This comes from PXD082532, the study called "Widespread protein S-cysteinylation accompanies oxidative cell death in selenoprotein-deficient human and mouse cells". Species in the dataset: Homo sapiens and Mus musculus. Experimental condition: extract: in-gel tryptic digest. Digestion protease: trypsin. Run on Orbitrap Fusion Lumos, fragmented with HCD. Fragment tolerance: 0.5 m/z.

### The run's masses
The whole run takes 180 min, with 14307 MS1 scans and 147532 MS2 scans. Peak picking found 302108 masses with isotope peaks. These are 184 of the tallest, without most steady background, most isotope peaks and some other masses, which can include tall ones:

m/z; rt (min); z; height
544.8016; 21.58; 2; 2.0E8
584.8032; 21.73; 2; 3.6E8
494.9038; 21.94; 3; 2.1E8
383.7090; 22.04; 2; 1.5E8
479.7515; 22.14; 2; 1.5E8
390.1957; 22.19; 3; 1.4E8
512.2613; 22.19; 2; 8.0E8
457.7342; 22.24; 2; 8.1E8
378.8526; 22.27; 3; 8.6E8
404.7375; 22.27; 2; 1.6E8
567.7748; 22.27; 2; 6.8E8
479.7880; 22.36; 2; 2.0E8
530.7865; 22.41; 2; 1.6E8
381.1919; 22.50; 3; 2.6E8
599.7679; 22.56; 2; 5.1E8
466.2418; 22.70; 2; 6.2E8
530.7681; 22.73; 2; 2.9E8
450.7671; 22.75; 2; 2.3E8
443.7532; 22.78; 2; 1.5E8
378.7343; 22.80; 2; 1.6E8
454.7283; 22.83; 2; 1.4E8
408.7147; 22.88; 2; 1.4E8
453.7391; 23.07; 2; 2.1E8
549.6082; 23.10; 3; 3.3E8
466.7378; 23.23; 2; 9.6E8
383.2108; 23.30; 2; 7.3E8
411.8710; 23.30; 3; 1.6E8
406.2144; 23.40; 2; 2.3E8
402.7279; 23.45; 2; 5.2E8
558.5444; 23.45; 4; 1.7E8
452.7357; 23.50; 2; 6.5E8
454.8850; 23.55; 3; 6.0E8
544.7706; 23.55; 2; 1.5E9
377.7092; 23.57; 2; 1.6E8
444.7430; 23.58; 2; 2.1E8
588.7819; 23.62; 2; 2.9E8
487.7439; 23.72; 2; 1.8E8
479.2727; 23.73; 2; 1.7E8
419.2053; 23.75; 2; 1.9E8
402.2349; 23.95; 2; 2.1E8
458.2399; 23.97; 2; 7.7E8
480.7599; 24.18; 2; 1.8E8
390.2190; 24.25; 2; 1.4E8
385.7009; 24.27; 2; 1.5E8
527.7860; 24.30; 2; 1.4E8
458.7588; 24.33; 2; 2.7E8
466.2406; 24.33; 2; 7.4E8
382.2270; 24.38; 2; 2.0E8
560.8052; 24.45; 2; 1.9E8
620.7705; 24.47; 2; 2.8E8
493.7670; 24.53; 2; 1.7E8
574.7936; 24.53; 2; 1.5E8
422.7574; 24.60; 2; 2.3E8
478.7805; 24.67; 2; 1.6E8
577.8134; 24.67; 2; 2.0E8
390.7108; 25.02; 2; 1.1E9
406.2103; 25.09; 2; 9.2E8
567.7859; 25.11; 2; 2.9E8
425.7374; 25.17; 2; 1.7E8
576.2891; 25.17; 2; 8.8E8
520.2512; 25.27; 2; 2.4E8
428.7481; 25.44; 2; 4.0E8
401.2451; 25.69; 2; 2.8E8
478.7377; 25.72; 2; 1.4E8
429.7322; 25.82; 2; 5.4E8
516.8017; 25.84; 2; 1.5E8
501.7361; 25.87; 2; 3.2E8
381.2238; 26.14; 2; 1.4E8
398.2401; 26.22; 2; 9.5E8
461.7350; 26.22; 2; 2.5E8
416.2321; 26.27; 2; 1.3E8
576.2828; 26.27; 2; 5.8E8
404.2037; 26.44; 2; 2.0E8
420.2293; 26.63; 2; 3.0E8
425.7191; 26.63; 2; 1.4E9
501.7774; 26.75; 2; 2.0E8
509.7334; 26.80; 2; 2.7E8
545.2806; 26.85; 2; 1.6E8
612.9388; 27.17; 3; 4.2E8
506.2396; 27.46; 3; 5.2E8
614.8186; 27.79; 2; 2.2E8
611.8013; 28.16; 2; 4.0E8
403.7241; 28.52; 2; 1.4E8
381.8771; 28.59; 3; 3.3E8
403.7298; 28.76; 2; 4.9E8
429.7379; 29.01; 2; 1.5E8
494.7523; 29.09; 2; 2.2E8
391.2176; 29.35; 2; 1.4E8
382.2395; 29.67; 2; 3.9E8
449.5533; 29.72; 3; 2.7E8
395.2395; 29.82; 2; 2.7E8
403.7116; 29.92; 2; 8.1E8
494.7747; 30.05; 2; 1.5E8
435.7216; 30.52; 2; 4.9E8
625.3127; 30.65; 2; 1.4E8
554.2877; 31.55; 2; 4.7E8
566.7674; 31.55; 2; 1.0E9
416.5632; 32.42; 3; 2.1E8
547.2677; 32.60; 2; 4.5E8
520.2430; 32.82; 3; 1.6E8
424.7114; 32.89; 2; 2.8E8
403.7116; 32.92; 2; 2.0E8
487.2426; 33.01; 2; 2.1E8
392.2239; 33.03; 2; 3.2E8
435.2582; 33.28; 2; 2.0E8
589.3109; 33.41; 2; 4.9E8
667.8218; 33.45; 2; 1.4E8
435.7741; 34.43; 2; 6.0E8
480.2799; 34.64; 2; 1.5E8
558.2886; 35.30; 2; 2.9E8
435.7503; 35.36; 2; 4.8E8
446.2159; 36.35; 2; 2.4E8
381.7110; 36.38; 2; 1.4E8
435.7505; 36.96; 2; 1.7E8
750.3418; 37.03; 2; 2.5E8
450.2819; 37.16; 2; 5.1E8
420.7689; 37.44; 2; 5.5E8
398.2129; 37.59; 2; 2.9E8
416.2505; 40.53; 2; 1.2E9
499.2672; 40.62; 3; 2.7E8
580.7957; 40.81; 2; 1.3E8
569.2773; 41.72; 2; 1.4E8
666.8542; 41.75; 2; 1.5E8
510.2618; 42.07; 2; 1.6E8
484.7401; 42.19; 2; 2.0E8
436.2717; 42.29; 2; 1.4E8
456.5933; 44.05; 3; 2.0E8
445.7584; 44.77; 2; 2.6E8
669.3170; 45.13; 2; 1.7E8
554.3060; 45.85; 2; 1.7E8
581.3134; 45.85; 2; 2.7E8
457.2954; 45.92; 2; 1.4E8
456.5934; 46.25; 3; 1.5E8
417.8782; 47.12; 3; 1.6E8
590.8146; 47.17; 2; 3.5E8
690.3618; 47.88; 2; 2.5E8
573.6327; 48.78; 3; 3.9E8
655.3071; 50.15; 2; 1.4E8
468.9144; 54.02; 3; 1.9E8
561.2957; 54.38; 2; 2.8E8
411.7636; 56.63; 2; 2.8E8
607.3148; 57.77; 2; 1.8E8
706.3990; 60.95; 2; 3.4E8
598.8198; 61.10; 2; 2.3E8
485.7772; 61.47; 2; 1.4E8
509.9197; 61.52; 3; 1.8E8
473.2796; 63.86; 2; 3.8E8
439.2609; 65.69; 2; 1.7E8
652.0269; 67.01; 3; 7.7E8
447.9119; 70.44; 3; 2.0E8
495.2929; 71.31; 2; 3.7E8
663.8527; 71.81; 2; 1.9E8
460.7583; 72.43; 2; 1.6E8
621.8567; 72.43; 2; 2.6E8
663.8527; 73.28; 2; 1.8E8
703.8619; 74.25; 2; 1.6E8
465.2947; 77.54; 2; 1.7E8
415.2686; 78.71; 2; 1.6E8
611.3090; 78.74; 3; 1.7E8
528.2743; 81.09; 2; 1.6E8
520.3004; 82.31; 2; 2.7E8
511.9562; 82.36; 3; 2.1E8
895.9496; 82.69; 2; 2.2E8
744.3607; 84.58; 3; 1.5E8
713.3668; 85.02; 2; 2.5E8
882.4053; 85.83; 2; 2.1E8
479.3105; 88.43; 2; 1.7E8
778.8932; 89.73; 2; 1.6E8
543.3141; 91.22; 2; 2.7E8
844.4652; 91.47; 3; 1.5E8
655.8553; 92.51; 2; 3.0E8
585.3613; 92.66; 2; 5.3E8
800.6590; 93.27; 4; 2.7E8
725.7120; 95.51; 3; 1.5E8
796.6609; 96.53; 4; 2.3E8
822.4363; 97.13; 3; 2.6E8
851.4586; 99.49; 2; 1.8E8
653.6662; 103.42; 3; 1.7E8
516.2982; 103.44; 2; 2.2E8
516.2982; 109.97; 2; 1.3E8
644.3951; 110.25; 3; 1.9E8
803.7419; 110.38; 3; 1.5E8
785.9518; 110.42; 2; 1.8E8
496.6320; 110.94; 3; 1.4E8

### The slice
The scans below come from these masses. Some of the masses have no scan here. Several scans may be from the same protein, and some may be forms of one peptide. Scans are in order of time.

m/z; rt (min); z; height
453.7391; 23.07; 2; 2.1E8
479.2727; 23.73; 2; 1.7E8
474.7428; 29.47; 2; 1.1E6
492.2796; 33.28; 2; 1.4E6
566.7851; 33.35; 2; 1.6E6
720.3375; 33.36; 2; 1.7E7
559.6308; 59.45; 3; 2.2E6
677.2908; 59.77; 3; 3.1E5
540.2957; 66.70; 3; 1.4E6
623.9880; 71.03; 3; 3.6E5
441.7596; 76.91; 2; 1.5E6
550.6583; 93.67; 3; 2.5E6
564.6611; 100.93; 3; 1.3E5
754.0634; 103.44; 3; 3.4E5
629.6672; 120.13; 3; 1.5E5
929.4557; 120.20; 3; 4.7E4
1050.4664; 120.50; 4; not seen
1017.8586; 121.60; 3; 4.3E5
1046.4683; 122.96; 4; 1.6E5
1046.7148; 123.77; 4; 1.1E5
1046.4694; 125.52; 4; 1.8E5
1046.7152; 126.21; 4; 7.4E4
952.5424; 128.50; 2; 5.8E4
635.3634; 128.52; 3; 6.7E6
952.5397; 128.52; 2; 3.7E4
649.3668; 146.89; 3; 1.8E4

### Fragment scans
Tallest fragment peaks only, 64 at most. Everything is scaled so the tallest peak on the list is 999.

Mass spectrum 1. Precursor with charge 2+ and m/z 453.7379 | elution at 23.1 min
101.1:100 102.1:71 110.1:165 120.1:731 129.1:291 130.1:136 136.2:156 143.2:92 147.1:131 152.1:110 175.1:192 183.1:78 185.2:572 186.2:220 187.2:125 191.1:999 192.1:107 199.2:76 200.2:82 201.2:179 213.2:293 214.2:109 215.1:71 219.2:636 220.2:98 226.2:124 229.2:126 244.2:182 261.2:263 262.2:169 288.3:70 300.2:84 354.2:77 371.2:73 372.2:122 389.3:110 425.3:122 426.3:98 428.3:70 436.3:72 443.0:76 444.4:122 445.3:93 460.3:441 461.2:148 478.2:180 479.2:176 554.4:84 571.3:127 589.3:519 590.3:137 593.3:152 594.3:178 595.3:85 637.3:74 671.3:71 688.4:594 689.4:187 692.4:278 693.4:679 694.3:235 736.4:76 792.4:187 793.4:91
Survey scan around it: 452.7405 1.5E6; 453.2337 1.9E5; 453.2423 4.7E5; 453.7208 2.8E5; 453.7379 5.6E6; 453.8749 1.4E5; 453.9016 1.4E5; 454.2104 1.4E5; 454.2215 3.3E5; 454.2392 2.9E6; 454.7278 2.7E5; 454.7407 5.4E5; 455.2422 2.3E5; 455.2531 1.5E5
Call: AFVEAQNK, 99%
Peak identities: 120.1 (immonium F), 129.1 (y1-H2O), 147.1 (y1), 191.1 (a2), 201.2 (b2-H2O), 219.2 (b2), 244.2 (y2-NH3), 261.2 (y2), 300.2 (b3-H2O), 371.2 (y3-H2O), 372.2 (y3-NH3), 389.3 (y3), 460.3 (y4), 461.2 (y4+i), 571.3 (y5-H2O), 589.3 (y5), 590.3 (y5+i), 671.3 (y6-NH3), 688.4 (y6), 689.4 (y6+i)

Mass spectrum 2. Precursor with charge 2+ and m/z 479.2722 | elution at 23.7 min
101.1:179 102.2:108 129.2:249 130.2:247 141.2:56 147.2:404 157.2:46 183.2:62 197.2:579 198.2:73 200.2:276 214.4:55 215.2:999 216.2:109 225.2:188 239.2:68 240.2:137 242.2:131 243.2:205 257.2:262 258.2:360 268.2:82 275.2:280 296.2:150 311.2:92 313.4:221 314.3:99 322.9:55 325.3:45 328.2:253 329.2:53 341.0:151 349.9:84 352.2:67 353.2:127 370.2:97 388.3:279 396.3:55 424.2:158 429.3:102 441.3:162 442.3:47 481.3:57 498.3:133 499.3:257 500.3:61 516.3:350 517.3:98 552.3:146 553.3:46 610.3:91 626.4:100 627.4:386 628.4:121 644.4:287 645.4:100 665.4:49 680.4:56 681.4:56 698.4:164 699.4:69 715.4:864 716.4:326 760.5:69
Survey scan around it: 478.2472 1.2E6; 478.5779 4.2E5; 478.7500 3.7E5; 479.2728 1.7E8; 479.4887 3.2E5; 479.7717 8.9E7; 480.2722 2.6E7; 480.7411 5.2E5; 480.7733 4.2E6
Call: ELAQQIQK, 99%
Peak identities: 147.2 (y1), 215.2 (a2), 225.2 (b2-H2O), 243.2 (b2), 257.2 (y2-H2O), 275.2 (y2), 296.2 (b3-H2O), 322.9 (y5^2), 370.2 (y3-H2O), 388.3 (y3), 424.2 (b4-H2O), 442.3 (b4), 499.3 (y4-NH3), 500.3 (y4-NH3+i), 516.3 (y4), 517.3 (y4+i), 552.3 (b5-H2O), 627.4 (y5-NH3), 628.4 (y5-NH3+i), 644.4 (y5), 645.4 (y5+i), 665.4 (b6-H2O), 698.4 (y6-NH3), 699.4 (y6-NH3+i), 715.4 (y6), 716.4 (y6+i)

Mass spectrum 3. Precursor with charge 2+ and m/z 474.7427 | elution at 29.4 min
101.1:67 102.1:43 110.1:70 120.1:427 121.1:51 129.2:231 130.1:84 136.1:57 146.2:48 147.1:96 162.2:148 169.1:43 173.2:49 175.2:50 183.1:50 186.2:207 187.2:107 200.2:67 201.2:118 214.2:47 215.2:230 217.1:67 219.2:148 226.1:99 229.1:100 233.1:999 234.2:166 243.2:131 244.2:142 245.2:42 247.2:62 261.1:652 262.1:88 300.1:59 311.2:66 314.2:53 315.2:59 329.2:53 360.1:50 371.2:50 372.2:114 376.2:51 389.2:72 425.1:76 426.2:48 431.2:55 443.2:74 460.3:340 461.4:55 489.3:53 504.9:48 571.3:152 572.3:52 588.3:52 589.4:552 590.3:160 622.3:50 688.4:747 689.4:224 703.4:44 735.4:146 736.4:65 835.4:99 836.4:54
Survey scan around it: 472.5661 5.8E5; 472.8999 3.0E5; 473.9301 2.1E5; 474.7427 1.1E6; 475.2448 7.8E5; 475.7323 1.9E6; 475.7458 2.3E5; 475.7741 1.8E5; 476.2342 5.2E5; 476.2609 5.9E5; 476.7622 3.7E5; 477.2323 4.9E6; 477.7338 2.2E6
Compared with scan 1, this peptide measures about 42.01 Da heavier. Shared peaks include that scan's y1, y3, y4, y5 and y6.
Call: [Acetyl]-AFVEAQNK, 90%
Peak identities: 120.1 (immonium F), 129.2 (y1-H2O), 147.1 (y1), 233.1 (a2), 243.2 (b2-H2O or y2-H2O), 244.2 (y2-NH3), 261.1 (b2 or y2), 360.1 (b3), 371.2 (y3-H2O), 372.2 (y3-NH3), 389.2 (y3), 443.2 (y4-NH3), 460.3 (y4), 489.3 (b4), 571.3 (y5-H2O), 589.4 (y5), 590.3 (y5+i), 688.4 (y6), 689.4 (y6+i), 835.4 (y7), 836.4 (y7+i)

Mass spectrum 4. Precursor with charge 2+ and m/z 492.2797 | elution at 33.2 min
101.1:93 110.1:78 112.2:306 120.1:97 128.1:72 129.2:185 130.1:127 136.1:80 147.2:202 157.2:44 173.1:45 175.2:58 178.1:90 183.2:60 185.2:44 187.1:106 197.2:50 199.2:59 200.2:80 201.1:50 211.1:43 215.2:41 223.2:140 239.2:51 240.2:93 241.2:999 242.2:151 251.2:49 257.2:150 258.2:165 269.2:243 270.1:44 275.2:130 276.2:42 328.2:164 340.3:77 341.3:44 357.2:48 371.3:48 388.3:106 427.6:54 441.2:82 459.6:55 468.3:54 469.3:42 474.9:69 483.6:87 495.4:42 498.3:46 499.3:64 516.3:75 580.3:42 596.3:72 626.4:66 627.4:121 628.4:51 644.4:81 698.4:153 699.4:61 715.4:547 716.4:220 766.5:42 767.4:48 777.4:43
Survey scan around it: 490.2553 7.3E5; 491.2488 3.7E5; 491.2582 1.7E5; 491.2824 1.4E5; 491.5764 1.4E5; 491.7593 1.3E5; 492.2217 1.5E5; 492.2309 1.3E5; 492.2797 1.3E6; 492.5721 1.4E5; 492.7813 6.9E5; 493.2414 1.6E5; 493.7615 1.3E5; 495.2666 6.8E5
Compared with scan 2, this peptide measures about 26.01 Da heavier. Recurring here: that scan's y1, y2, y3, y4, y5 and y6. Moved by the same mass: scan 2's b2 to 269.2, b4 to 468.3.
Call: [Delta:H(2)C(2)]-ELAQQIQK, 90%
Peak identities: 128.1 (a1), 129.2 (y1-H2O), 147.2 (y1), 241.2 (a2), 251.2 (b2-H2O), 257.2 (y2-H2O), 258.2 (y2-NH3), 269.2 (b2), 275.2 (y2), 340.3 (b3), 371.3 (y3-NH3), 388.3 (y3), 468.3 (b4), 483.6 (prec-H2O^2), 498.3 (y4-H2O), 499.3 (y4-NH3), 516.3 (y4), 596.3 (b5), 627.4 (y5-NH3), 628.4 (y5-NH3+i), 644.4 (y5), 698.4 (y6-NH3), 699.4 (y6-NH3+i), 715.4 (y6), 716.4 (y6+i)

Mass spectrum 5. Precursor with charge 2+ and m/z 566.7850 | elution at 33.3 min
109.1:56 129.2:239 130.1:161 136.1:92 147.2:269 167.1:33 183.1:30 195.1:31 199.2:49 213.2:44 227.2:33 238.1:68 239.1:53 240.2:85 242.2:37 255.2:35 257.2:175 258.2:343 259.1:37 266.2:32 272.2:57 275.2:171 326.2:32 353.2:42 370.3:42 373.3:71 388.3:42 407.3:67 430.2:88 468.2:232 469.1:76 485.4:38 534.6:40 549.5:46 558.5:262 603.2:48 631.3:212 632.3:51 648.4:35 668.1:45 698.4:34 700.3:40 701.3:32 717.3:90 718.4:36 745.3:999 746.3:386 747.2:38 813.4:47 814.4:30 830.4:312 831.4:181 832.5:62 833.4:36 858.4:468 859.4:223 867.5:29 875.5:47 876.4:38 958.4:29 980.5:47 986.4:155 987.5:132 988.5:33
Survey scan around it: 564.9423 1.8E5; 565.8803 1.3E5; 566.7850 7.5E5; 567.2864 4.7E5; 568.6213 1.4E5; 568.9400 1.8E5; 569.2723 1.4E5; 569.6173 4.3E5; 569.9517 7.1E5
Call: [Gln->pyro-Glu]-QNYIENLQK, 90%
Peak identities: 129.2 (y1-H2O), 136.1 (immonium Y), 147.2 (y1), 257.2 (y2-H2O), 258.2 (y2-NH3), 275.2 (y2), 370.3 (y3-H2O), 388.3 (y3), 631.3 (b5 or y5), 717.3 (a6), 745.3 (b6), 746.3 (b6+i), 830.4 (a7), 858.4 (b7), 859.4 (b7+i), 986.4 (b8)

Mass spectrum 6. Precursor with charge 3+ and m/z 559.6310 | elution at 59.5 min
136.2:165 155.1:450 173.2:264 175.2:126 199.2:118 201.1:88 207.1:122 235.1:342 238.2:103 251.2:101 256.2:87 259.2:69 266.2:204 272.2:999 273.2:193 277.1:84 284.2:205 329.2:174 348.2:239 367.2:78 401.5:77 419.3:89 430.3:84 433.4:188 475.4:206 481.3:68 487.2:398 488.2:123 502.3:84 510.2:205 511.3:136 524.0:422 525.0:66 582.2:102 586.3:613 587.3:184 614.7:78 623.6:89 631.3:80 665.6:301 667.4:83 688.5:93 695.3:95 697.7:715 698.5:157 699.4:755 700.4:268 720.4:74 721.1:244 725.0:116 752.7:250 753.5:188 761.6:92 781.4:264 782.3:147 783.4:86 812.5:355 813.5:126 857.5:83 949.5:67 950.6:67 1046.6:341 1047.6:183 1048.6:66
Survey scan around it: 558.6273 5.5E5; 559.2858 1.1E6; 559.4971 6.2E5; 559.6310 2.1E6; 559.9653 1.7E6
Call: [Acetyl]-LQM[Oxidation]EAPHIIVGTPGR, 75% / something unlisted, 25%
Peak identities: 175.2 (y1), 256.2 (a2), 266.2 (b2-H2O), 284.2 (b2), 329.2 (y3), 430.3 (y4), 433.4 (b7^2), 475.4 (y9^2), 487.2 (y5), 488.2 (y5+i), 524.0 (y10^2), 586.3 (y6), 587.3 (y6+i), 631.3 (b5), 688.5 (y13-H2O^2), 697.7 (y13^2), 699.4 (y7), 700.4 (y7+i), 761.6 (y14^2), 812.5 (y8), 813.5 (y8+i), 949.5 (y9), 1046.6 (y10), 1047.6 (y10+i)

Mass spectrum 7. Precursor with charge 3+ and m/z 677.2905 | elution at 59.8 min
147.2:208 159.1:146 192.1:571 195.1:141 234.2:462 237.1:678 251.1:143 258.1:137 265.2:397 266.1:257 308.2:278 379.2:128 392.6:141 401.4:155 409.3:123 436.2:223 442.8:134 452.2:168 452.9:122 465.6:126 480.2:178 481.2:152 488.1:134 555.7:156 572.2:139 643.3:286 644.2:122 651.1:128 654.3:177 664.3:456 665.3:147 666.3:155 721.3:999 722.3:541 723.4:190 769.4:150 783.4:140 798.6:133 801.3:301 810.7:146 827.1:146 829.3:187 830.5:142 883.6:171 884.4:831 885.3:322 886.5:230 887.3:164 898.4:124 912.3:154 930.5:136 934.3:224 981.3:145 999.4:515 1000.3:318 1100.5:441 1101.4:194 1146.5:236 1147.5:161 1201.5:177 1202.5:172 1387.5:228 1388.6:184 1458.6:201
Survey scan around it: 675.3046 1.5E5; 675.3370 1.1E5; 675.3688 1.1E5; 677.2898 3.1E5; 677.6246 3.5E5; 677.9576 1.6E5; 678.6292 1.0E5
Call: YTIGHAWTTDYGC[Nethylmaleimide]SDSK, 99%
Peak identities: 147.2 (y1), 159.1 (immonium W), 234.2 (y2), 237.1 (a2), 265.2 (b2), 436.2 (y4), 442.8 (y7^2), 572.2 (b5), 643.3 (b6), 644.2 (b6+i), 664.3 (y5), 665.3 (y5+i), 721.3 (y6), 722.3 (y6+i), 798.6 (y13^2), 827.1 (y14^2), 829.3 (b7), 883.6 (y15^2), 884.4 (y7), 885.3 (y7+i), 930.5 (b8), 999.4 (y8), 1000.3 (y8+i), 1100.5 (y9), 1101.4 (y9+i), 1146.5 (b10), 1147.5 (b10+i), 1201.5 (y10), 1387.5 (y11), 1388.6 (y11+i), 1458.6 (y12)

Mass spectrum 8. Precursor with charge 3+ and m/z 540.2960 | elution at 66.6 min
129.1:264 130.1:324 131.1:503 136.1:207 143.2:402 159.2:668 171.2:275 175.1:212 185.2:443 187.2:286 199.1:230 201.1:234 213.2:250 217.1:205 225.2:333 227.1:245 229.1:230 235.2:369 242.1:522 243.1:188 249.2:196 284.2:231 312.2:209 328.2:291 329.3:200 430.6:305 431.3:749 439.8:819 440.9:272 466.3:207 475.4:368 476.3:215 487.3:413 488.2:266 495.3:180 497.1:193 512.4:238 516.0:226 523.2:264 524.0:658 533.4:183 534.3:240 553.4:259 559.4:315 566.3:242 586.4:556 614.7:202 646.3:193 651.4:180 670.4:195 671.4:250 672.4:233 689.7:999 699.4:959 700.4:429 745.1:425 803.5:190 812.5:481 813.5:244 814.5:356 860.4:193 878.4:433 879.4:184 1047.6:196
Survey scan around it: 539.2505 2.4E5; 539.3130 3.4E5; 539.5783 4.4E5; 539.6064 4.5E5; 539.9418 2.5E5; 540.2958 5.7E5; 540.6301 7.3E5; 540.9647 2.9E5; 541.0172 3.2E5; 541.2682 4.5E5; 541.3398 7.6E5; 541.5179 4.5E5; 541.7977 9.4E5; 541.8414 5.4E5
Call: LQMEAPHIIVGTPGR, 99%
Peak identities: 175.1 (y1), 225.2 (b2-NH3), 242.1 (b2), 312.2 (y3-NH3), 466.3 (y9-H2O^2), 475.4 (y9^2), 487.3 (y5), 524.0 (y10^2), 534.3 (prec-H2O^3), 559.4 (y11^2), 586.4 (y6), 670.4 (b6), 689.7 (y13^2), 699.4 (y7), 700.4 (y7+i), 812.5 (y8), 813.5 (y8+i)

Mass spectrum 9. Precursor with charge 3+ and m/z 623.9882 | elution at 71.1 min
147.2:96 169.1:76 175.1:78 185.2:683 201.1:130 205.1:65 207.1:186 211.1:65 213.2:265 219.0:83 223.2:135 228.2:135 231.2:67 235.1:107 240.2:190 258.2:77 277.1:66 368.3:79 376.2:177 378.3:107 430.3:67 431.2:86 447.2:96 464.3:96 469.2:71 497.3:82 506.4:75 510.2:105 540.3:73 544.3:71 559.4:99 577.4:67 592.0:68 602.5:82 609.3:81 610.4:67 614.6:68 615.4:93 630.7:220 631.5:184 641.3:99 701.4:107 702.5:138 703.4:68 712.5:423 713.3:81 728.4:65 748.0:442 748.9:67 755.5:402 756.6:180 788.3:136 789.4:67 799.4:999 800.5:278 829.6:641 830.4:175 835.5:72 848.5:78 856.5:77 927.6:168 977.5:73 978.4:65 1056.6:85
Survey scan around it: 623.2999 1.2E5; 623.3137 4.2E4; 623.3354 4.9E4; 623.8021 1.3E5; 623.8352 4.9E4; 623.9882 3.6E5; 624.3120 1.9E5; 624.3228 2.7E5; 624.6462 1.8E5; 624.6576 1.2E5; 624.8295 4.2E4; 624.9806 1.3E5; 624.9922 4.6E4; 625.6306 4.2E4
Call: [Acetyl]-GIYAYGFEKPSAIQQR, 85% / something unlisted, 15%
Peak identities: 175.1 (y1), 185.2 (a2), 213.2 (b2), 376.2 (b3), 431.2 (y3), 447.2 (b4), 464.3 (y8^2), 544.3 (y4), 602.5 (y10^2), 610.4 (b5), 615.4 (y5), 630.7 (y11^2), 702.5 (y6), 712.5 (y12^2), 748.0 (y13^2), 799.4 (y7), 800.5 (y7+i), 829.6 (y14^2), 848.5 (b15^2), 927.6 (y8), 1056.6 (y9)

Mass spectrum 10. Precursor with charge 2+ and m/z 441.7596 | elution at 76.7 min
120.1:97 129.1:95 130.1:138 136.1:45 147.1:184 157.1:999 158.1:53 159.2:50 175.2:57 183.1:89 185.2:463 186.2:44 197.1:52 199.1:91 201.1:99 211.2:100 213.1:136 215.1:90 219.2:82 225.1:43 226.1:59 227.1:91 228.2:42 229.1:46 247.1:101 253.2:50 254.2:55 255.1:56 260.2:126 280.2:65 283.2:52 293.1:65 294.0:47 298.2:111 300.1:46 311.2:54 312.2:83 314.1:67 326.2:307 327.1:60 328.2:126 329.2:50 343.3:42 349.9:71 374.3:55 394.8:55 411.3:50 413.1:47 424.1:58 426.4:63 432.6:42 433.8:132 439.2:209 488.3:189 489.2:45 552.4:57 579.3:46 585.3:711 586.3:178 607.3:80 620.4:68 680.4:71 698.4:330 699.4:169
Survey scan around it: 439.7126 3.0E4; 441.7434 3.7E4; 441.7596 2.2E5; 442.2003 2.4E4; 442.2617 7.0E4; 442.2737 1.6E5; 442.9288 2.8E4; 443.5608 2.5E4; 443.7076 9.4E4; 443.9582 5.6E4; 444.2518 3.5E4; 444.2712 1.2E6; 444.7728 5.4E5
Call: AILPC[Nethylmaleimide]IK, 45% / AIIPC[Nethylmaleimide]IK, 45%
I/L variants: identical fragment masses.
Peak identities for the first candidate: 129.1 (y1-H2O), 130.1 (y1-NH3), 147.1 (y1), 157.1 (a2), 185.2 (b2), 260.2 (y2), 280.2 (b3-H2O), 298.2 (b3), 488.3 (y3), 489.2 (y3+i), 585.3 (y4), 586.3 (y4+i), 680.4 (y5-H2O), 698.4 (y5), 699.4 (y5+i)

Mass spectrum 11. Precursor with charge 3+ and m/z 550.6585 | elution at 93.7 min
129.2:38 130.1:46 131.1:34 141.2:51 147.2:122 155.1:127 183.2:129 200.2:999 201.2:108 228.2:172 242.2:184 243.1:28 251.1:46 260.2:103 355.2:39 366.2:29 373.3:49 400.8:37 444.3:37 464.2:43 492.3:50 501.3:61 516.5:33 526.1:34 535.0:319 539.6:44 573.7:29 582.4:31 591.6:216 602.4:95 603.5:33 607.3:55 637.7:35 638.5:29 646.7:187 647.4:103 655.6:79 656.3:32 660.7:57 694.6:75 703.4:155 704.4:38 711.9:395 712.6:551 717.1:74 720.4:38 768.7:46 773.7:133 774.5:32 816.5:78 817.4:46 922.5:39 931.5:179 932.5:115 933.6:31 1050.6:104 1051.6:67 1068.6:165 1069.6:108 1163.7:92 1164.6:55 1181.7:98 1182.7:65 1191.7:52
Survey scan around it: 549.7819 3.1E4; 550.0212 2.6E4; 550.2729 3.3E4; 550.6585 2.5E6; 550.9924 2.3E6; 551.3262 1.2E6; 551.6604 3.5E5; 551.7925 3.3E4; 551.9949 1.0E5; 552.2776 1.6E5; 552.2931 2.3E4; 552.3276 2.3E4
Call: NILQLHDLTTGALLK, 99%
Peak identities: 129.2 (y1-H2O), 130.1 (y1-NH3), 147.2 (y1), 200.2 (a2), 228.2 (b2), 242.2 (y2-H2O), 260.2 (y2), 373.3 (y3), 444.3 (y4), 501.3 (y5), 535.0 (y10^2), 582.4 (b5), 591.6 (y11^2), 602.4 (y6), 603.5 (y6+i), 655.6 (y12^2), 703.4 (y7), 704.4 (y7+i), 711.9 (y13^2), 768.7 (y14^2), 816.5 (y8), 931.5 (y9), 932.5 (y9+i), 1050.6 (y10-H2O), 1068.6 (y10), 1069.6 (y10+i), 1163.7 (y11-H2O), 1164.6 (y11-H2O+i), 1181.7 (y11), 1182.7 (y11+i)

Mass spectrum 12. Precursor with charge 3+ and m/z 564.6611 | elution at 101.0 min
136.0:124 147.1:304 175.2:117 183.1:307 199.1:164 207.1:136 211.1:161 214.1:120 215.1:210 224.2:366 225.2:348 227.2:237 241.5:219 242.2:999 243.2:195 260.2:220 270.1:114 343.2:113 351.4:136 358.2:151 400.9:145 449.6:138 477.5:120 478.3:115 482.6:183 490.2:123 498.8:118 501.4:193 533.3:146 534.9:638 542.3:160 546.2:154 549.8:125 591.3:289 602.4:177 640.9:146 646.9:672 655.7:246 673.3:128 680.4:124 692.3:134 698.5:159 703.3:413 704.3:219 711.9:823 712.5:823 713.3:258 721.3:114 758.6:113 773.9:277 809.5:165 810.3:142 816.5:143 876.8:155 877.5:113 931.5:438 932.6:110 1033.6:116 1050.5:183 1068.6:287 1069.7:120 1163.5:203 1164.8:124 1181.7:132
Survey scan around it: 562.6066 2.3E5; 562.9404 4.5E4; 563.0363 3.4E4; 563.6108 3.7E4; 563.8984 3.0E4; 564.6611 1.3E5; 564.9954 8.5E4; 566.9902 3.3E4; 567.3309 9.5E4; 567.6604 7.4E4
Compared with scan 11, the neutral mass is about 42.01 Da heavier. The peaks in common include scan 11's y7, y8, y9, y10, y10^2, y11, y11^2 and y13^2. Moved by the same mass: that scan's b2 to 270.1.
Call: [Acetyl]-NILQLHDLTTGALLK, 85% / something unlisted, 15%
Peak identities: 147.1 (y1), 242.2 (y2-H2O or a2), 260.2 (y2), 270.1 (b2), 501.4 (y5), 534.9 (y10^2), 591.3 (y11^2), 602.4 (y6), 703.3 (y7), 704.3 (y7+i), 711.9 (y13^2), 773.9 (b14^2), 816.5 (y8), 931.5 (y9), 932.6 (y9+i), 1068.6 (y10), 1069.7 (y10+i), 1181.7 (y11)

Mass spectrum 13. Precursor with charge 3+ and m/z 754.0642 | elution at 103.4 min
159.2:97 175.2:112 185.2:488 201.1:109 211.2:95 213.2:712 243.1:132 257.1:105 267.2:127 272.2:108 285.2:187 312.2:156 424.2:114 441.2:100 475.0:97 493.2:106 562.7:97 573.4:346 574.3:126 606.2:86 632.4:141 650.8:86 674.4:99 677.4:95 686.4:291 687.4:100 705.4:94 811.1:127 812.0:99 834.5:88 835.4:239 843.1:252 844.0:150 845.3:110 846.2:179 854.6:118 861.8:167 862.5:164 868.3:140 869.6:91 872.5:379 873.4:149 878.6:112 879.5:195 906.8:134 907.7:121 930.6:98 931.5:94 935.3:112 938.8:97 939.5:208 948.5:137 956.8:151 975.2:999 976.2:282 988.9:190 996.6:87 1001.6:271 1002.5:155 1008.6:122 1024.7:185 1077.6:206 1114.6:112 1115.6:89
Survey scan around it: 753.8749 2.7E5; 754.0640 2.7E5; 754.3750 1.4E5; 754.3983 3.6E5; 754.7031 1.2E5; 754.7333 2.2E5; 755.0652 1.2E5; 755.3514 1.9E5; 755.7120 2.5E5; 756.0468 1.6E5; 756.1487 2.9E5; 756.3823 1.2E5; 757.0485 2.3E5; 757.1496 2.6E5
Call: VLVPEHEKDVLEWIAC[Nethylmaleimide]VR, 99%
Peak identities: 159.2 (immonium W), 175.2 (y1), 185.2 (a2), 213.2 (b2), 312.2 (b3), 573.4 (y4), 574.3 (y4+i), 686.4 (y5), 687.4 (y5+i), 872.5 (y6), 873.4 (y6+i), 975.2 (y15^2), 1001.6 (y7), 1002.5 (y7+i), 1024.7 (y16^2), 1114.6 (y8), 1115.6 (y8+i)

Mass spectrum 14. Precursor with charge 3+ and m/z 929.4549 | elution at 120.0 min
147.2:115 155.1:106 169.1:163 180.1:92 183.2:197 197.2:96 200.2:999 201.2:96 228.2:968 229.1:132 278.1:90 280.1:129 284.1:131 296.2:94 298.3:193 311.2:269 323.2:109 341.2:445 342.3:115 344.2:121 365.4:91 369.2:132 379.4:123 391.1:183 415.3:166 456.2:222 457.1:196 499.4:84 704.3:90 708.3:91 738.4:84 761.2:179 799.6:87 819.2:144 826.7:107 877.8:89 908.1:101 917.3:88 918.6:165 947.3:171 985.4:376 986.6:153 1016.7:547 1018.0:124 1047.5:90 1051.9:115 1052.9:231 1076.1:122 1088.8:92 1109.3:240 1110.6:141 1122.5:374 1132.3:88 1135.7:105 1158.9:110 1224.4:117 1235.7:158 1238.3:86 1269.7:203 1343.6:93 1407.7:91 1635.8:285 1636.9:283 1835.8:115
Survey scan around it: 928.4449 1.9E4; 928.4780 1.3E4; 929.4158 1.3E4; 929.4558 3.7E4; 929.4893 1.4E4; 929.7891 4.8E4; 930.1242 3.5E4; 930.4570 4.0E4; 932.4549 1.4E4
Call: NLLDIDAPVTVC[Nethylmaleimide]GDIHGQFFDLMK, 99%
Peak identities: 147.2 (y1), 200.2 (a2), 228.2 (b2), 278.1 (y2), 323.2 (b3-H2O), 341.2 (b3), 391.1 (y3), 456.2 (b4), 704.3 (y12^2), 738.4 (b7-NH3), 918.6 (y15^2), 985.4 (y8), 986.6 (y8+i), 1016.7 (y17^2), 1051.9 (y18^2), 1122.5 (y9), 1132.3 (b20-H2O^2), 1235.7 (y10), 1407.7 (y12), 1635.8 (y13), 1636.9 (y13+i), 1835.8 (y15)

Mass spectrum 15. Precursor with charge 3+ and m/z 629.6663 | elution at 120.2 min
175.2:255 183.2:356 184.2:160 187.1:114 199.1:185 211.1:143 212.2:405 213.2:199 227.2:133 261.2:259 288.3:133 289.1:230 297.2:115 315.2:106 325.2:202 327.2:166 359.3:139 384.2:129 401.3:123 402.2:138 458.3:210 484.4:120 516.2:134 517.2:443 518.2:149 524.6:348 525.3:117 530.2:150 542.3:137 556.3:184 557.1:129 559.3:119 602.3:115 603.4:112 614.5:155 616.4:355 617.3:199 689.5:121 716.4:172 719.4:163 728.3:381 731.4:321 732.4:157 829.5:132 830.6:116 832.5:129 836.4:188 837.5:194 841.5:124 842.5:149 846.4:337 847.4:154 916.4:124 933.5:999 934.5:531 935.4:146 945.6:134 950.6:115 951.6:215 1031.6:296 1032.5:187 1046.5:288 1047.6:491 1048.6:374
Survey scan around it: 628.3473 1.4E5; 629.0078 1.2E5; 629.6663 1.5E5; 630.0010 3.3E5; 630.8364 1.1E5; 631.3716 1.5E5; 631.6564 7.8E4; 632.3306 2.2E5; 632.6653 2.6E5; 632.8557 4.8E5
Call: [Acetyl]-VFLDPNILSDDGTVALR, 90%
Peak identities: 175.2 (y1), 261.2 (a2), 288.3 (y2), 289.1 (b2), 359.3 (y3), 402.2 (b3), 458.3 (y4), 517.2 (b4), 518.2 (b4+i), 542.3 (y5-NH3), 559.3 (y5), 616.4 (y6), 728.3 (b6), 731.4 (y7), 732.4 (y7+i), 841.5 (b7), 846.4 (y8), 847.4 (y8+i), 916.4 (y9-NH3), 933.5 (y9), 934.5 (y9+i), 1046.5 (y10)

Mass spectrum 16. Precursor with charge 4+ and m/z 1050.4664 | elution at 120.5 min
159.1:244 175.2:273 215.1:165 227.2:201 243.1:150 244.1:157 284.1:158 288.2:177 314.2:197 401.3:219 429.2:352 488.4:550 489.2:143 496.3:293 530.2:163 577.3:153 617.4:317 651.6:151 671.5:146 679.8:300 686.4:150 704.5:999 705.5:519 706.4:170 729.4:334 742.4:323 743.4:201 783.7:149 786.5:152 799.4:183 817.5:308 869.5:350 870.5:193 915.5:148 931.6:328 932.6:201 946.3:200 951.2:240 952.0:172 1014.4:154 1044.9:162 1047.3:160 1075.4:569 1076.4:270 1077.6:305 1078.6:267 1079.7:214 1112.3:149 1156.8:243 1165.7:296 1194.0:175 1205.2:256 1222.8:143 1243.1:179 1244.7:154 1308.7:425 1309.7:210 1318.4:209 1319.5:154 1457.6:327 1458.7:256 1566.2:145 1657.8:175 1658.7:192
Call: SRDNGPDGM[Oxidation]EPEGVIESNWNEIVDSFDDM[Oxidation]NLSESLLR, 99%
Peak identities: 159.1 (immonium W), 175.2 (y1), 227.2 (b2-NH3), 244.1 (b2), 288.2 (y2), 314.2 (b6^2), 401.3 (y3), 488.4 (y4), 489.2 (y4+i), 530.2 (b5), 617.4 (y5), 651.6 (b12^2), 679.8 (b13^2), 686.4 (y6-H2O), 704.5 (y6), 705.5 (y6+i), 729.4 (b14^2), 742.4 (b7), 743.4 (b7+i), 799.4 (b8), 817.5 (y7), 931.6 (y8), 932.6 (y8+i), 946.3 (b9), 951.2 (b18^2), 1075.4 (b10), 1076.4 (b10+i), 1078.6 (y9), 1079.7 (y9+i), 1156.8 (b21-H2O^2), 1165.7 (b21^2), 1308.7 (y11), 1309.7 (y11+i), 1457.6 (b14), 1458.7 (b14+i), 1657.8 (y14), 1658.7 (y14+i)

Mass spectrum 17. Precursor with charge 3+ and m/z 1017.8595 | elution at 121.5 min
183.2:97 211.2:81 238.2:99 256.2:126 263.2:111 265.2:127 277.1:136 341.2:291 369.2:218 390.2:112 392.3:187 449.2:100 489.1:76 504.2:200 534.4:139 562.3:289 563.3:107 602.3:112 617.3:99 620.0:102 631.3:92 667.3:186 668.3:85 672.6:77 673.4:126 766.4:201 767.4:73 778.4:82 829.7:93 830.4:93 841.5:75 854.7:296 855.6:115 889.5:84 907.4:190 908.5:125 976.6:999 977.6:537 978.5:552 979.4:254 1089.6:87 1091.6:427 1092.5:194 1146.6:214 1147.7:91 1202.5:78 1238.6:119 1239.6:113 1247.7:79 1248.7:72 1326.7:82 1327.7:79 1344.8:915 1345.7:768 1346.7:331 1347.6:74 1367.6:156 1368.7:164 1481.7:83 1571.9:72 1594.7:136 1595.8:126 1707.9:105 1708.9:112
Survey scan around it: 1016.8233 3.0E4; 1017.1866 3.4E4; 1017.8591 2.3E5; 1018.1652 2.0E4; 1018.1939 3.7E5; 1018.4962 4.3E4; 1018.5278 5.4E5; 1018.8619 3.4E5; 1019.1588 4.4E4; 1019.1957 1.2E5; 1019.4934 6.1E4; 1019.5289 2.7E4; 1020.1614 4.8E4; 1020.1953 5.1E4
Call: [Delta:H(2)C(2)]-HVEGLSEEAIM[Oxidation]ELNLPTGIPIVYELDK, 75% / something unlisted, 25%
Peak identities: 263.2 (b2), 392.3 (b3), 449.2 (b4), 504.2 (y4), 562.3 (b5), 563.3 (b5+i), 620.0 (b11^2), 631.3 (b6-H2O), 667.3 (y5), 668.3 (y5+i), 766.4 (y6), 767.4 (y6+i), 778.4 (b7), 854.7 (b15^2), 907.4 (b8), 908.5 (b8+i), 976.6 (y8), 977.6 (y8+i), 978.5 (b9), 979.4 (b9+i), 1089.6 (y9), 1091.6 (b10), 1092.5 (b10+i), 1146.6 (y10), 1147.7 (y10+i), 1202.5 (y21^2), 1238.6 (b11), 1239.6 (b11+i), 1247.7 (y11), 1248.7 (y11+i), 1326.7 (y12-H2O), 1344.8 (y12), 1345.7 (y12+i), 1367.6 (b12), 1368.7 (b12+i), 1571.9 (y14), 1594.7 (b14), 1595.8 (b14+i), 1707.9 (b15), 1708.9 (b15+i)

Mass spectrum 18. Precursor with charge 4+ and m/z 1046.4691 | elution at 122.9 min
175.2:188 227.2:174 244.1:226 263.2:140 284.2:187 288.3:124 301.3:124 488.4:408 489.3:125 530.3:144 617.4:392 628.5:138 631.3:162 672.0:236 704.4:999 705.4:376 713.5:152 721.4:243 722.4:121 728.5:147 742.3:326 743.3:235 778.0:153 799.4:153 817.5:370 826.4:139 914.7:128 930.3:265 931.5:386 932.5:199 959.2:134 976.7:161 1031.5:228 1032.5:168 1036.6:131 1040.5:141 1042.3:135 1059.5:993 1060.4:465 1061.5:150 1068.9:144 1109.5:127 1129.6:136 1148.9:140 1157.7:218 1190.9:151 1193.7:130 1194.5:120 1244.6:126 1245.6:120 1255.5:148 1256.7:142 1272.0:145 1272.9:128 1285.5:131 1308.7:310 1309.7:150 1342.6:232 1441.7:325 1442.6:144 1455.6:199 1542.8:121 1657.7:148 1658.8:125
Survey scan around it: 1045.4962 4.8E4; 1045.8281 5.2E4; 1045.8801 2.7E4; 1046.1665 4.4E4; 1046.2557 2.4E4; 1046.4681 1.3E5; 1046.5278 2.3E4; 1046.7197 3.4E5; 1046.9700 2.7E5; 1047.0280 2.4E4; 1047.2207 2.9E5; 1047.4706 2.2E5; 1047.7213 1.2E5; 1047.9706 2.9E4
Compared with scan 16, this peptide measures about 15.99 Da lighter. Recurring here: that scan's y2, y4, y5, y6, y7, y8, y11 and y14. Shifted by that mass, divided by the ion's charge: that scan's b9 to 930.3, b10 to 1059.5, b13^2 to 672.0, b14 to 1441.7, b14^2 to 721.4.
Call: SRDNGPDGMEPEGVIESNWNEIVDSFDDM[Oxidation]NLSESLLR, 99%
Peak identities: 175.2 (y1), 227.2 (b2-NH3), 244.1 (b2), 288.3 (y2), 488.4 (y4), 489.3 (y4+i), 530.3 (b5), 617.4 (y5), 672.0 (b13^2), 704.4 (y6), 705.4 (y6+i), 721.4 (b14^2), 728.5 (y12^2), 742.3 (b7), 778.0 (b15^2), 799.4 (b8), 817.5 (y7), 930.3 (b9), 931.5 (y8), 932.5 (y8+i), 1031.5 (a10), 1059.5 (b10), 1060.4 (b10+i), 1157.7 (b21^2), 1193.7 (y10), 1194.5 (y10+i), 1285.5 (b12), 1308.7 (y11), 1309.7 (y11+i), 1342.6 (b13), 1441.7 (b14), 1442.6 (b14+i), 1455.6 (y12), 1542.8 (y13), 1657.7 (y14), 1658.8 (y14+i)

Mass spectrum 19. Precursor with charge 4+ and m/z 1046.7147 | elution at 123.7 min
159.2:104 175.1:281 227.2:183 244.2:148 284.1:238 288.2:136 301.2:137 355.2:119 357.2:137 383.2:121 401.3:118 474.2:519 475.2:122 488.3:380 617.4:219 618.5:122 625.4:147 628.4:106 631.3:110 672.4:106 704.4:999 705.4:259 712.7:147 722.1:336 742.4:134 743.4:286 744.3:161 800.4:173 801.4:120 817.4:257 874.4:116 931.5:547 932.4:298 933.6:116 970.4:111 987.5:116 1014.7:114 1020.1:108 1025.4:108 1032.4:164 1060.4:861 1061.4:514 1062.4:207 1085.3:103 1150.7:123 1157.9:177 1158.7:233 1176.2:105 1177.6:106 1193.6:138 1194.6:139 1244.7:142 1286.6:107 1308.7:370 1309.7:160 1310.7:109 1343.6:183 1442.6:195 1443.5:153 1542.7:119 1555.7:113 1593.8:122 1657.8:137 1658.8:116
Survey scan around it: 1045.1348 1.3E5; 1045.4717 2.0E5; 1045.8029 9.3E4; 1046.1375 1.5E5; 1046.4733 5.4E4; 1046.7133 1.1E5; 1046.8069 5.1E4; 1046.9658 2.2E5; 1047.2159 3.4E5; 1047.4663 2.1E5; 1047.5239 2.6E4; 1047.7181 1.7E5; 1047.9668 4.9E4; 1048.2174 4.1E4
Against scan 18, the neutral mass is about 0.98 Da heavier. Shared peaks include that scan's y4, y5, y6, y7, y10, y11, y13 and y14.
Call: SRDN[Deamidated]GPDGMEPEGVIESNWNEIVDSFDDM[Oxidation]NLSESLLR, 95%
Peak identities: 159.2 (immonium W), 175.1 (y1), 227.2 (b2-NH3), 244.2 (b2), 288.2 (y2), 383.2 (y3-H2O), 401.3 (y3), 474.2 (b4), 475.2 (b4+i), 488.3 (y4), 617.4 (y5), 628.4 (b6), 672.4 (b13^2), 704.4 (y6), 705.4 (y6+i), 722.1 (b14^2), 743.4 (b7), 744.3 (b7+i), 800.4 (b8), 817.4 (y7), 931.5 (b9 or y8), 1032.4 (a10), 1060.4 (b10), 1061.4 (b10+i), 1157.9 (b21^2), 1193.6 (y10), 1286.6 (b12), 1308.7 (y11), 1309.7 (y11+i), 1343.6 (b13), 1442.6 (b14), 1443.5 (b14+i), 1542.7 (y13), 1555.7 (b15), 1657.8 (y14), 1658.8 (y14+i)

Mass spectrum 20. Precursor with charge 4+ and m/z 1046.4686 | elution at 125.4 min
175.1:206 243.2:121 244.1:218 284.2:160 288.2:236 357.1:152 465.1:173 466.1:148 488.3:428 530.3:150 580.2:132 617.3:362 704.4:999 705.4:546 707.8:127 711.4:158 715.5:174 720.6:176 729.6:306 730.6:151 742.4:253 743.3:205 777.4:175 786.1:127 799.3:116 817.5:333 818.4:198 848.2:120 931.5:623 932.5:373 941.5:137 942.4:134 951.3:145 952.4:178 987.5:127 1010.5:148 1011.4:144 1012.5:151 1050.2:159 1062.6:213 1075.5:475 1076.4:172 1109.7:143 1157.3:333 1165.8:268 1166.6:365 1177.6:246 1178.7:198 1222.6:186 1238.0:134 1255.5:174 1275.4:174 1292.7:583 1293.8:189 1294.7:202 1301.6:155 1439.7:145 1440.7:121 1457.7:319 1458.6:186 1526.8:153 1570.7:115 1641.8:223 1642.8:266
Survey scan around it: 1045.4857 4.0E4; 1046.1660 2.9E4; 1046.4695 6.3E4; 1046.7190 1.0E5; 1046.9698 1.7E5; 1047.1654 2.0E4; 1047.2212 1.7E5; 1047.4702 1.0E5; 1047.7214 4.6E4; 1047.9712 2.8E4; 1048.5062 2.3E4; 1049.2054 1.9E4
The same precursor as scan 18, but 2 min later. A modification may sit on another residue here, which would move the fragments between the two sites. Shared peaks include scan 18's b8, y1, y2, y4, y5, y6, y7 and y8.
Call: SRDNGPDGM[Oxidation]EPEGVIESNWNEIVDSFDDMNLSESLLR, 99%
Peak identities: 175.1 (y1), 244.1 (b2), 288.2 (y2), 488.3 (y4), 530.3 (b5), 617.3 (y5), 704.4 (y6), 705.4 (y6+i), 729.6 (b14^2), 742.4 (b7), 786.1 (b15^2), 799.3 (b8), 817.5 (y7), 818.4 (y7+i), 931.5 (y8), 932.5 (y8+i), 951.3 (b18^2), 1062.6 (y9), 1075.5 (b10), 1076.4 (b10+i), 1165.8 (b21^2), 1177.6 (y10), 1178.7 (y10+i), 1292.7 (y11), 1293.8 (y11+i), 1301.6 (b12), 1439.7 (y12), 1440.7 (y12+i), 1457.7 (b14), 1458.6 (b14+i), 1526.8 (y13), 1570.7 (b15), 1641.8 (y14), 1642.8 (y14+i)

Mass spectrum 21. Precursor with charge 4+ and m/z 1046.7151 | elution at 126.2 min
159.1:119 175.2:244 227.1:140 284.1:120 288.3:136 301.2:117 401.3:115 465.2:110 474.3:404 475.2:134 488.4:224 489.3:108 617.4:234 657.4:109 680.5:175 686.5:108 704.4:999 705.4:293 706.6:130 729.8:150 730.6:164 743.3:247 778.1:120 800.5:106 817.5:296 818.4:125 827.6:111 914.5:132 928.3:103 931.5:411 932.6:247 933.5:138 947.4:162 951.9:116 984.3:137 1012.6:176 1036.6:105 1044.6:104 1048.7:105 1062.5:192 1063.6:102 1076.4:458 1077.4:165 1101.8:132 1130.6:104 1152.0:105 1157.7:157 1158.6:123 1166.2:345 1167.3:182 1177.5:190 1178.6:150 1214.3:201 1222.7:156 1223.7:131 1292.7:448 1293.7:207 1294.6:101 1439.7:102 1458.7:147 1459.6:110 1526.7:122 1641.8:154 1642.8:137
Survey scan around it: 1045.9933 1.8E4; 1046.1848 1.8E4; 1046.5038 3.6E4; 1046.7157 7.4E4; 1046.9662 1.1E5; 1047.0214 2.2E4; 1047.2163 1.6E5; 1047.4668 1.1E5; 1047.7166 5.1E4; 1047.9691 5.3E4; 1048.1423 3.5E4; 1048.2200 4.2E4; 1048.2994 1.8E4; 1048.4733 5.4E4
The same precursor as scan 19, but 2 min later. A modification may sit on another residue here, which would move the fragments between the two sites. The peaks in common include that scan's b7, y1, y2, y3, y4, y5, y6 and y7.
Call: SRDN[Deamidated]GPDGM[Oxidation]EPEGVIESNWNEIVDSFDDMNLSESLLR, 90%
Peak identities: 159.1 (immonium W), 175.2 (y1), 227.1 (b2-NH3), 288.3 (y2), 401.3 (y3), 474.3 (b4 or b9^2), 488.4 (y4), 617.4 (y5), 680.5 (b13^2), 704.4 (y6), 705.4 (y6+i), 729.8 (b14^2), 743.3 (b7), 800.5 (y7-NH3 or b8), 817.5 (y7), 818.4 (y7+i), 914.5 (y8-NH3), 931.5 (y8), 932.6 (y8+i), 947.4 (b9), 1044.6 (b19^2), 1062.5 (y9), 1063.6 (y9+i), 1076.4 (b10), 1077.4 (b10+i), 1101.8 (b20^2), 1166.2 (b21^2), 1177.5 (y10), 1178.6 (y10+i), 1222.7 (b22^2), 1292.7 (y11), 1293.7 (y11+i), 1439.7 (y12), 1458.7 (b14), 1459.6 (b14+i), 1526.7 (y13), 1641.8 (y14), 1642.8 (y14+i)

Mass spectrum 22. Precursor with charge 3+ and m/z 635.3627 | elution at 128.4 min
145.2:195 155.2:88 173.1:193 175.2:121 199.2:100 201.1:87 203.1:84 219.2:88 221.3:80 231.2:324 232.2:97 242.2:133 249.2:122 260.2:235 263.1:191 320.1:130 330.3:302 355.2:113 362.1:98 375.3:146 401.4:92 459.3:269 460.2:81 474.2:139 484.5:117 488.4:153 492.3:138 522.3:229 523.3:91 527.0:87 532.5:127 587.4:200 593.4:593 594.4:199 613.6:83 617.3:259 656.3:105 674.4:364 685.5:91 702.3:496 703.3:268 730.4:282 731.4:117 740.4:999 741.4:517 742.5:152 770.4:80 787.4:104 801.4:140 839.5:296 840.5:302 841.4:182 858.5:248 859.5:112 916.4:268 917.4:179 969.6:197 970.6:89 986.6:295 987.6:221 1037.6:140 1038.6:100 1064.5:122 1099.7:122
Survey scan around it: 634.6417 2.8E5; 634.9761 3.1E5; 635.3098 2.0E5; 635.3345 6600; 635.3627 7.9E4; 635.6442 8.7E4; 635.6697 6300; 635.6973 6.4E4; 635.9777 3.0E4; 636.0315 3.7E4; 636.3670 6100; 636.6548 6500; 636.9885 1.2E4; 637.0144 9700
Call: TATFAISILQQIELDLK, 99%
Peak identities: 173.1 (b2), 242.2 (y2-H2O), 260.2 (y2), 375.3 (y3), 474.2 (b5-H2O), 488.4 (y4), 492.3 (b5), 587.4 (b6-H2O), 617.3 (y5), 674.4 (b7-H2O), 730.4 (y6), 731.4 (y6+i), 787.4 (b8-H2O), 858.5 (y7), 859.5 (y7+i), 986.6 (y8), 987.6 (y8+i), 1099.7 (y9)

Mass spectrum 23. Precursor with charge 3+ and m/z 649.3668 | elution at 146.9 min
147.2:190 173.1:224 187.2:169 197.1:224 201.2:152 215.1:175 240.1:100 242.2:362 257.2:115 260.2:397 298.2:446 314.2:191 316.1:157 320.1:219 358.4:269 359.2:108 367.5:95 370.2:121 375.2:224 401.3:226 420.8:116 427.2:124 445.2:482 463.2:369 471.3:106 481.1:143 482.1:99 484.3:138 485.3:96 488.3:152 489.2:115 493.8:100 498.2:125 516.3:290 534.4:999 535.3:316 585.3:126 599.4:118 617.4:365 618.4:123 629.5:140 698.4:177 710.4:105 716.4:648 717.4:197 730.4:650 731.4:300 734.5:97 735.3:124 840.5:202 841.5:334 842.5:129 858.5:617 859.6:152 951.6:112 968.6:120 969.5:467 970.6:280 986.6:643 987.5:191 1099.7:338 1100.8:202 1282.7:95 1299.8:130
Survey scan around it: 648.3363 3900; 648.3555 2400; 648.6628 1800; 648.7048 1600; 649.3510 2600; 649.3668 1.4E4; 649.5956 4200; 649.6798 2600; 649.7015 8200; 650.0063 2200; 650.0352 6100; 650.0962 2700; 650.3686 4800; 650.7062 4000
Against scan 22, the neutral mass is about 42.01 Da heavier. Shared peaks include scan 22's y2, y3, y4, y5, y6, y7, y8 and y9. Shifted by that mass: scan 22's b2 to 215.1, b5 to 534.4.
Call: [Acetyl]-TATFAISILQQIELDLK, 85% / something unlisted, 15%
Peak identities: 147.2 (y1), 187.2 (a2), 197.1 (b2-H2O), 215.1 (b2), 242.2 (y2-H2O), 260.2 (y2), 298.2 (b3-H2O), 316.1 (b3), 375.2 (y3), 445.2 (b4-H2O), 463.2 (b4), 471.3 (y4-NH3), 481.1 (b9^2), 488.3 (y4), 493.8 (y8^2), 516.3 (b5-H2O), 534.4 (b5), 535.3 (b5+i), 599.4 (y5-H2O), 617.4 (y5), 618.4 (y5+i), 716.4 (b7-H2O), 717.4 (b7-H2O+i), 730.4 (y6), 731.4 (y6+i), 840.5 (y7-H2O), 841.5 (y7-NH3), 842.5 (y7-NH3+i), 858.5 (y7), 859.6 (y7+i), 968.6 (y8-H2O), 986.6 (y8), 987.5 (y8+i), 1099.7 (y9), 1100.8 (y9+i), 1282.7 (y11-NH3), 1299.8 (y11)

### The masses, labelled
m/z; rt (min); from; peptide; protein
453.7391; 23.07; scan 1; AFVEAQNK; PREP
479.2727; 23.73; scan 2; ELAQQIQK; EIF4A1 (or a close relative)
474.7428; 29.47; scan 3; [Acetyl]-AFVEAQNK; PREP
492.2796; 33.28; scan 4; [Delta:H(2)C(2)]-ELAQQIQK; EIF4A1 (or a close relative)
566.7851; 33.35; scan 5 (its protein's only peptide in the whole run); [Gln->pyro-Glu]-QNYIENLQK; Dusp11 (rests on one peptide)
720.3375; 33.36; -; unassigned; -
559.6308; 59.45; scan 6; [Acetyl]-LQM[Oxidation]EAPHIIVGTPGR (uncertain); EIF4A1, if the peptide is right
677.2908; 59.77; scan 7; YTIGHAWTTDYGC[Nethylmaleimide]SDSK; PREP
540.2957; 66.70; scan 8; LQMEAPHIIVGTPGR; EIF4A1
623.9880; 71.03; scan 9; [Acetyl]-GIYAYGFEKPSAIQQR; EIF4A1 (or a close relative)
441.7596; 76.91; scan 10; AILPC[Nethylmaleimide]IK (I or L uncertain); EIF4A1 (or a close relative)
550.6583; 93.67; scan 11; NILQLHDLTTGALLK; PREP
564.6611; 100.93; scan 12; [Acetyl]-NILQLHDLTTGALLK; PREP
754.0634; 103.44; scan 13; VLVPEHEKDVLEWIAC[Nethylmaleimide]VR; PREP
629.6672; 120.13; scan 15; [Acetyl]-VFLDPNILSDDGTVALR; PREP
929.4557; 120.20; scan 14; NLLDIDAPVTVC[Nethylmaleimide]GDIHGQFFDLMK; PPP3CA
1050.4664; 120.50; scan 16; SRDNGPDGM[Oxidation]EPEGVIESNWNEIVDSFDDM[Oxidation]NLSESLLR; EIF4A1
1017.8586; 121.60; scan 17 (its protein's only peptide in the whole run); [Delta:H(2)C(2)]-HVEGLSEEAIM[Oxidation]ELNLPTGIPIVYELDK (uncertain); PGAM4, if the peptide is right (rests on one peptide)
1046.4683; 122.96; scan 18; SRDNGPDGMEPEGVIESNWNEIVDSFDDM[Oxidation]NLSESLLR; EIF4A1
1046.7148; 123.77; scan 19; SRDN[Deamidated]GPDGMEPEGVIESNWNEIVDSFDDM[Oxidation]NLSESLLR; EIF4A1
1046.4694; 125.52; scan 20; SRDNGPDGM[Oxidation]EPEGVIESNWNEIVDSFDDMNLSESLLR; EIF4A1
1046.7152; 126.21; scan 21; SRDN[Deamidated]GPDGM[Oxidation]EPEGVIESNWNEIVDSFDDMNLSESLLR; EIF4A1
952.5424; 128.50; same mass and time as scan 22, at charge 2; TATFAISILQQIELDLK; EIF4A1
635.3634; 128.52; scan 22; TATFAISILQQIELDLK; EIF4A1
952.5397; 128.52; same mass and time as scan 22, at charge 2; TATFAISILQQIELDLK; EIF4A1
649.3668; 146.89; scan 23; [Acetyl]-TATFAISILQQIELDLK; EIF4A1

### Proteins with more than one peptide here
- Scans 1, 3, 7, 11, 12, 13 and 15: 5 peptides of Prolyl endopeptidase (PREP, P48147, Homo sapiens). These scans cover residues 41-48, 112-128, 328-345, 359-373 and 589-605 of its 710 residues.
- Scans 2, 4, 8, 9, 10, 16, 18, 19, 20, 21, 22 and 23: 6 peptides of Eukaryotic initiation factor 4A-I (EIF4A1, P60842, Homo sapiens). These scans cover residues 9-68, 83-99, 111-118 and 147-161 of its 406 residues. 3 of the peptides could also come from a close relative. Scan 6 may belong here too.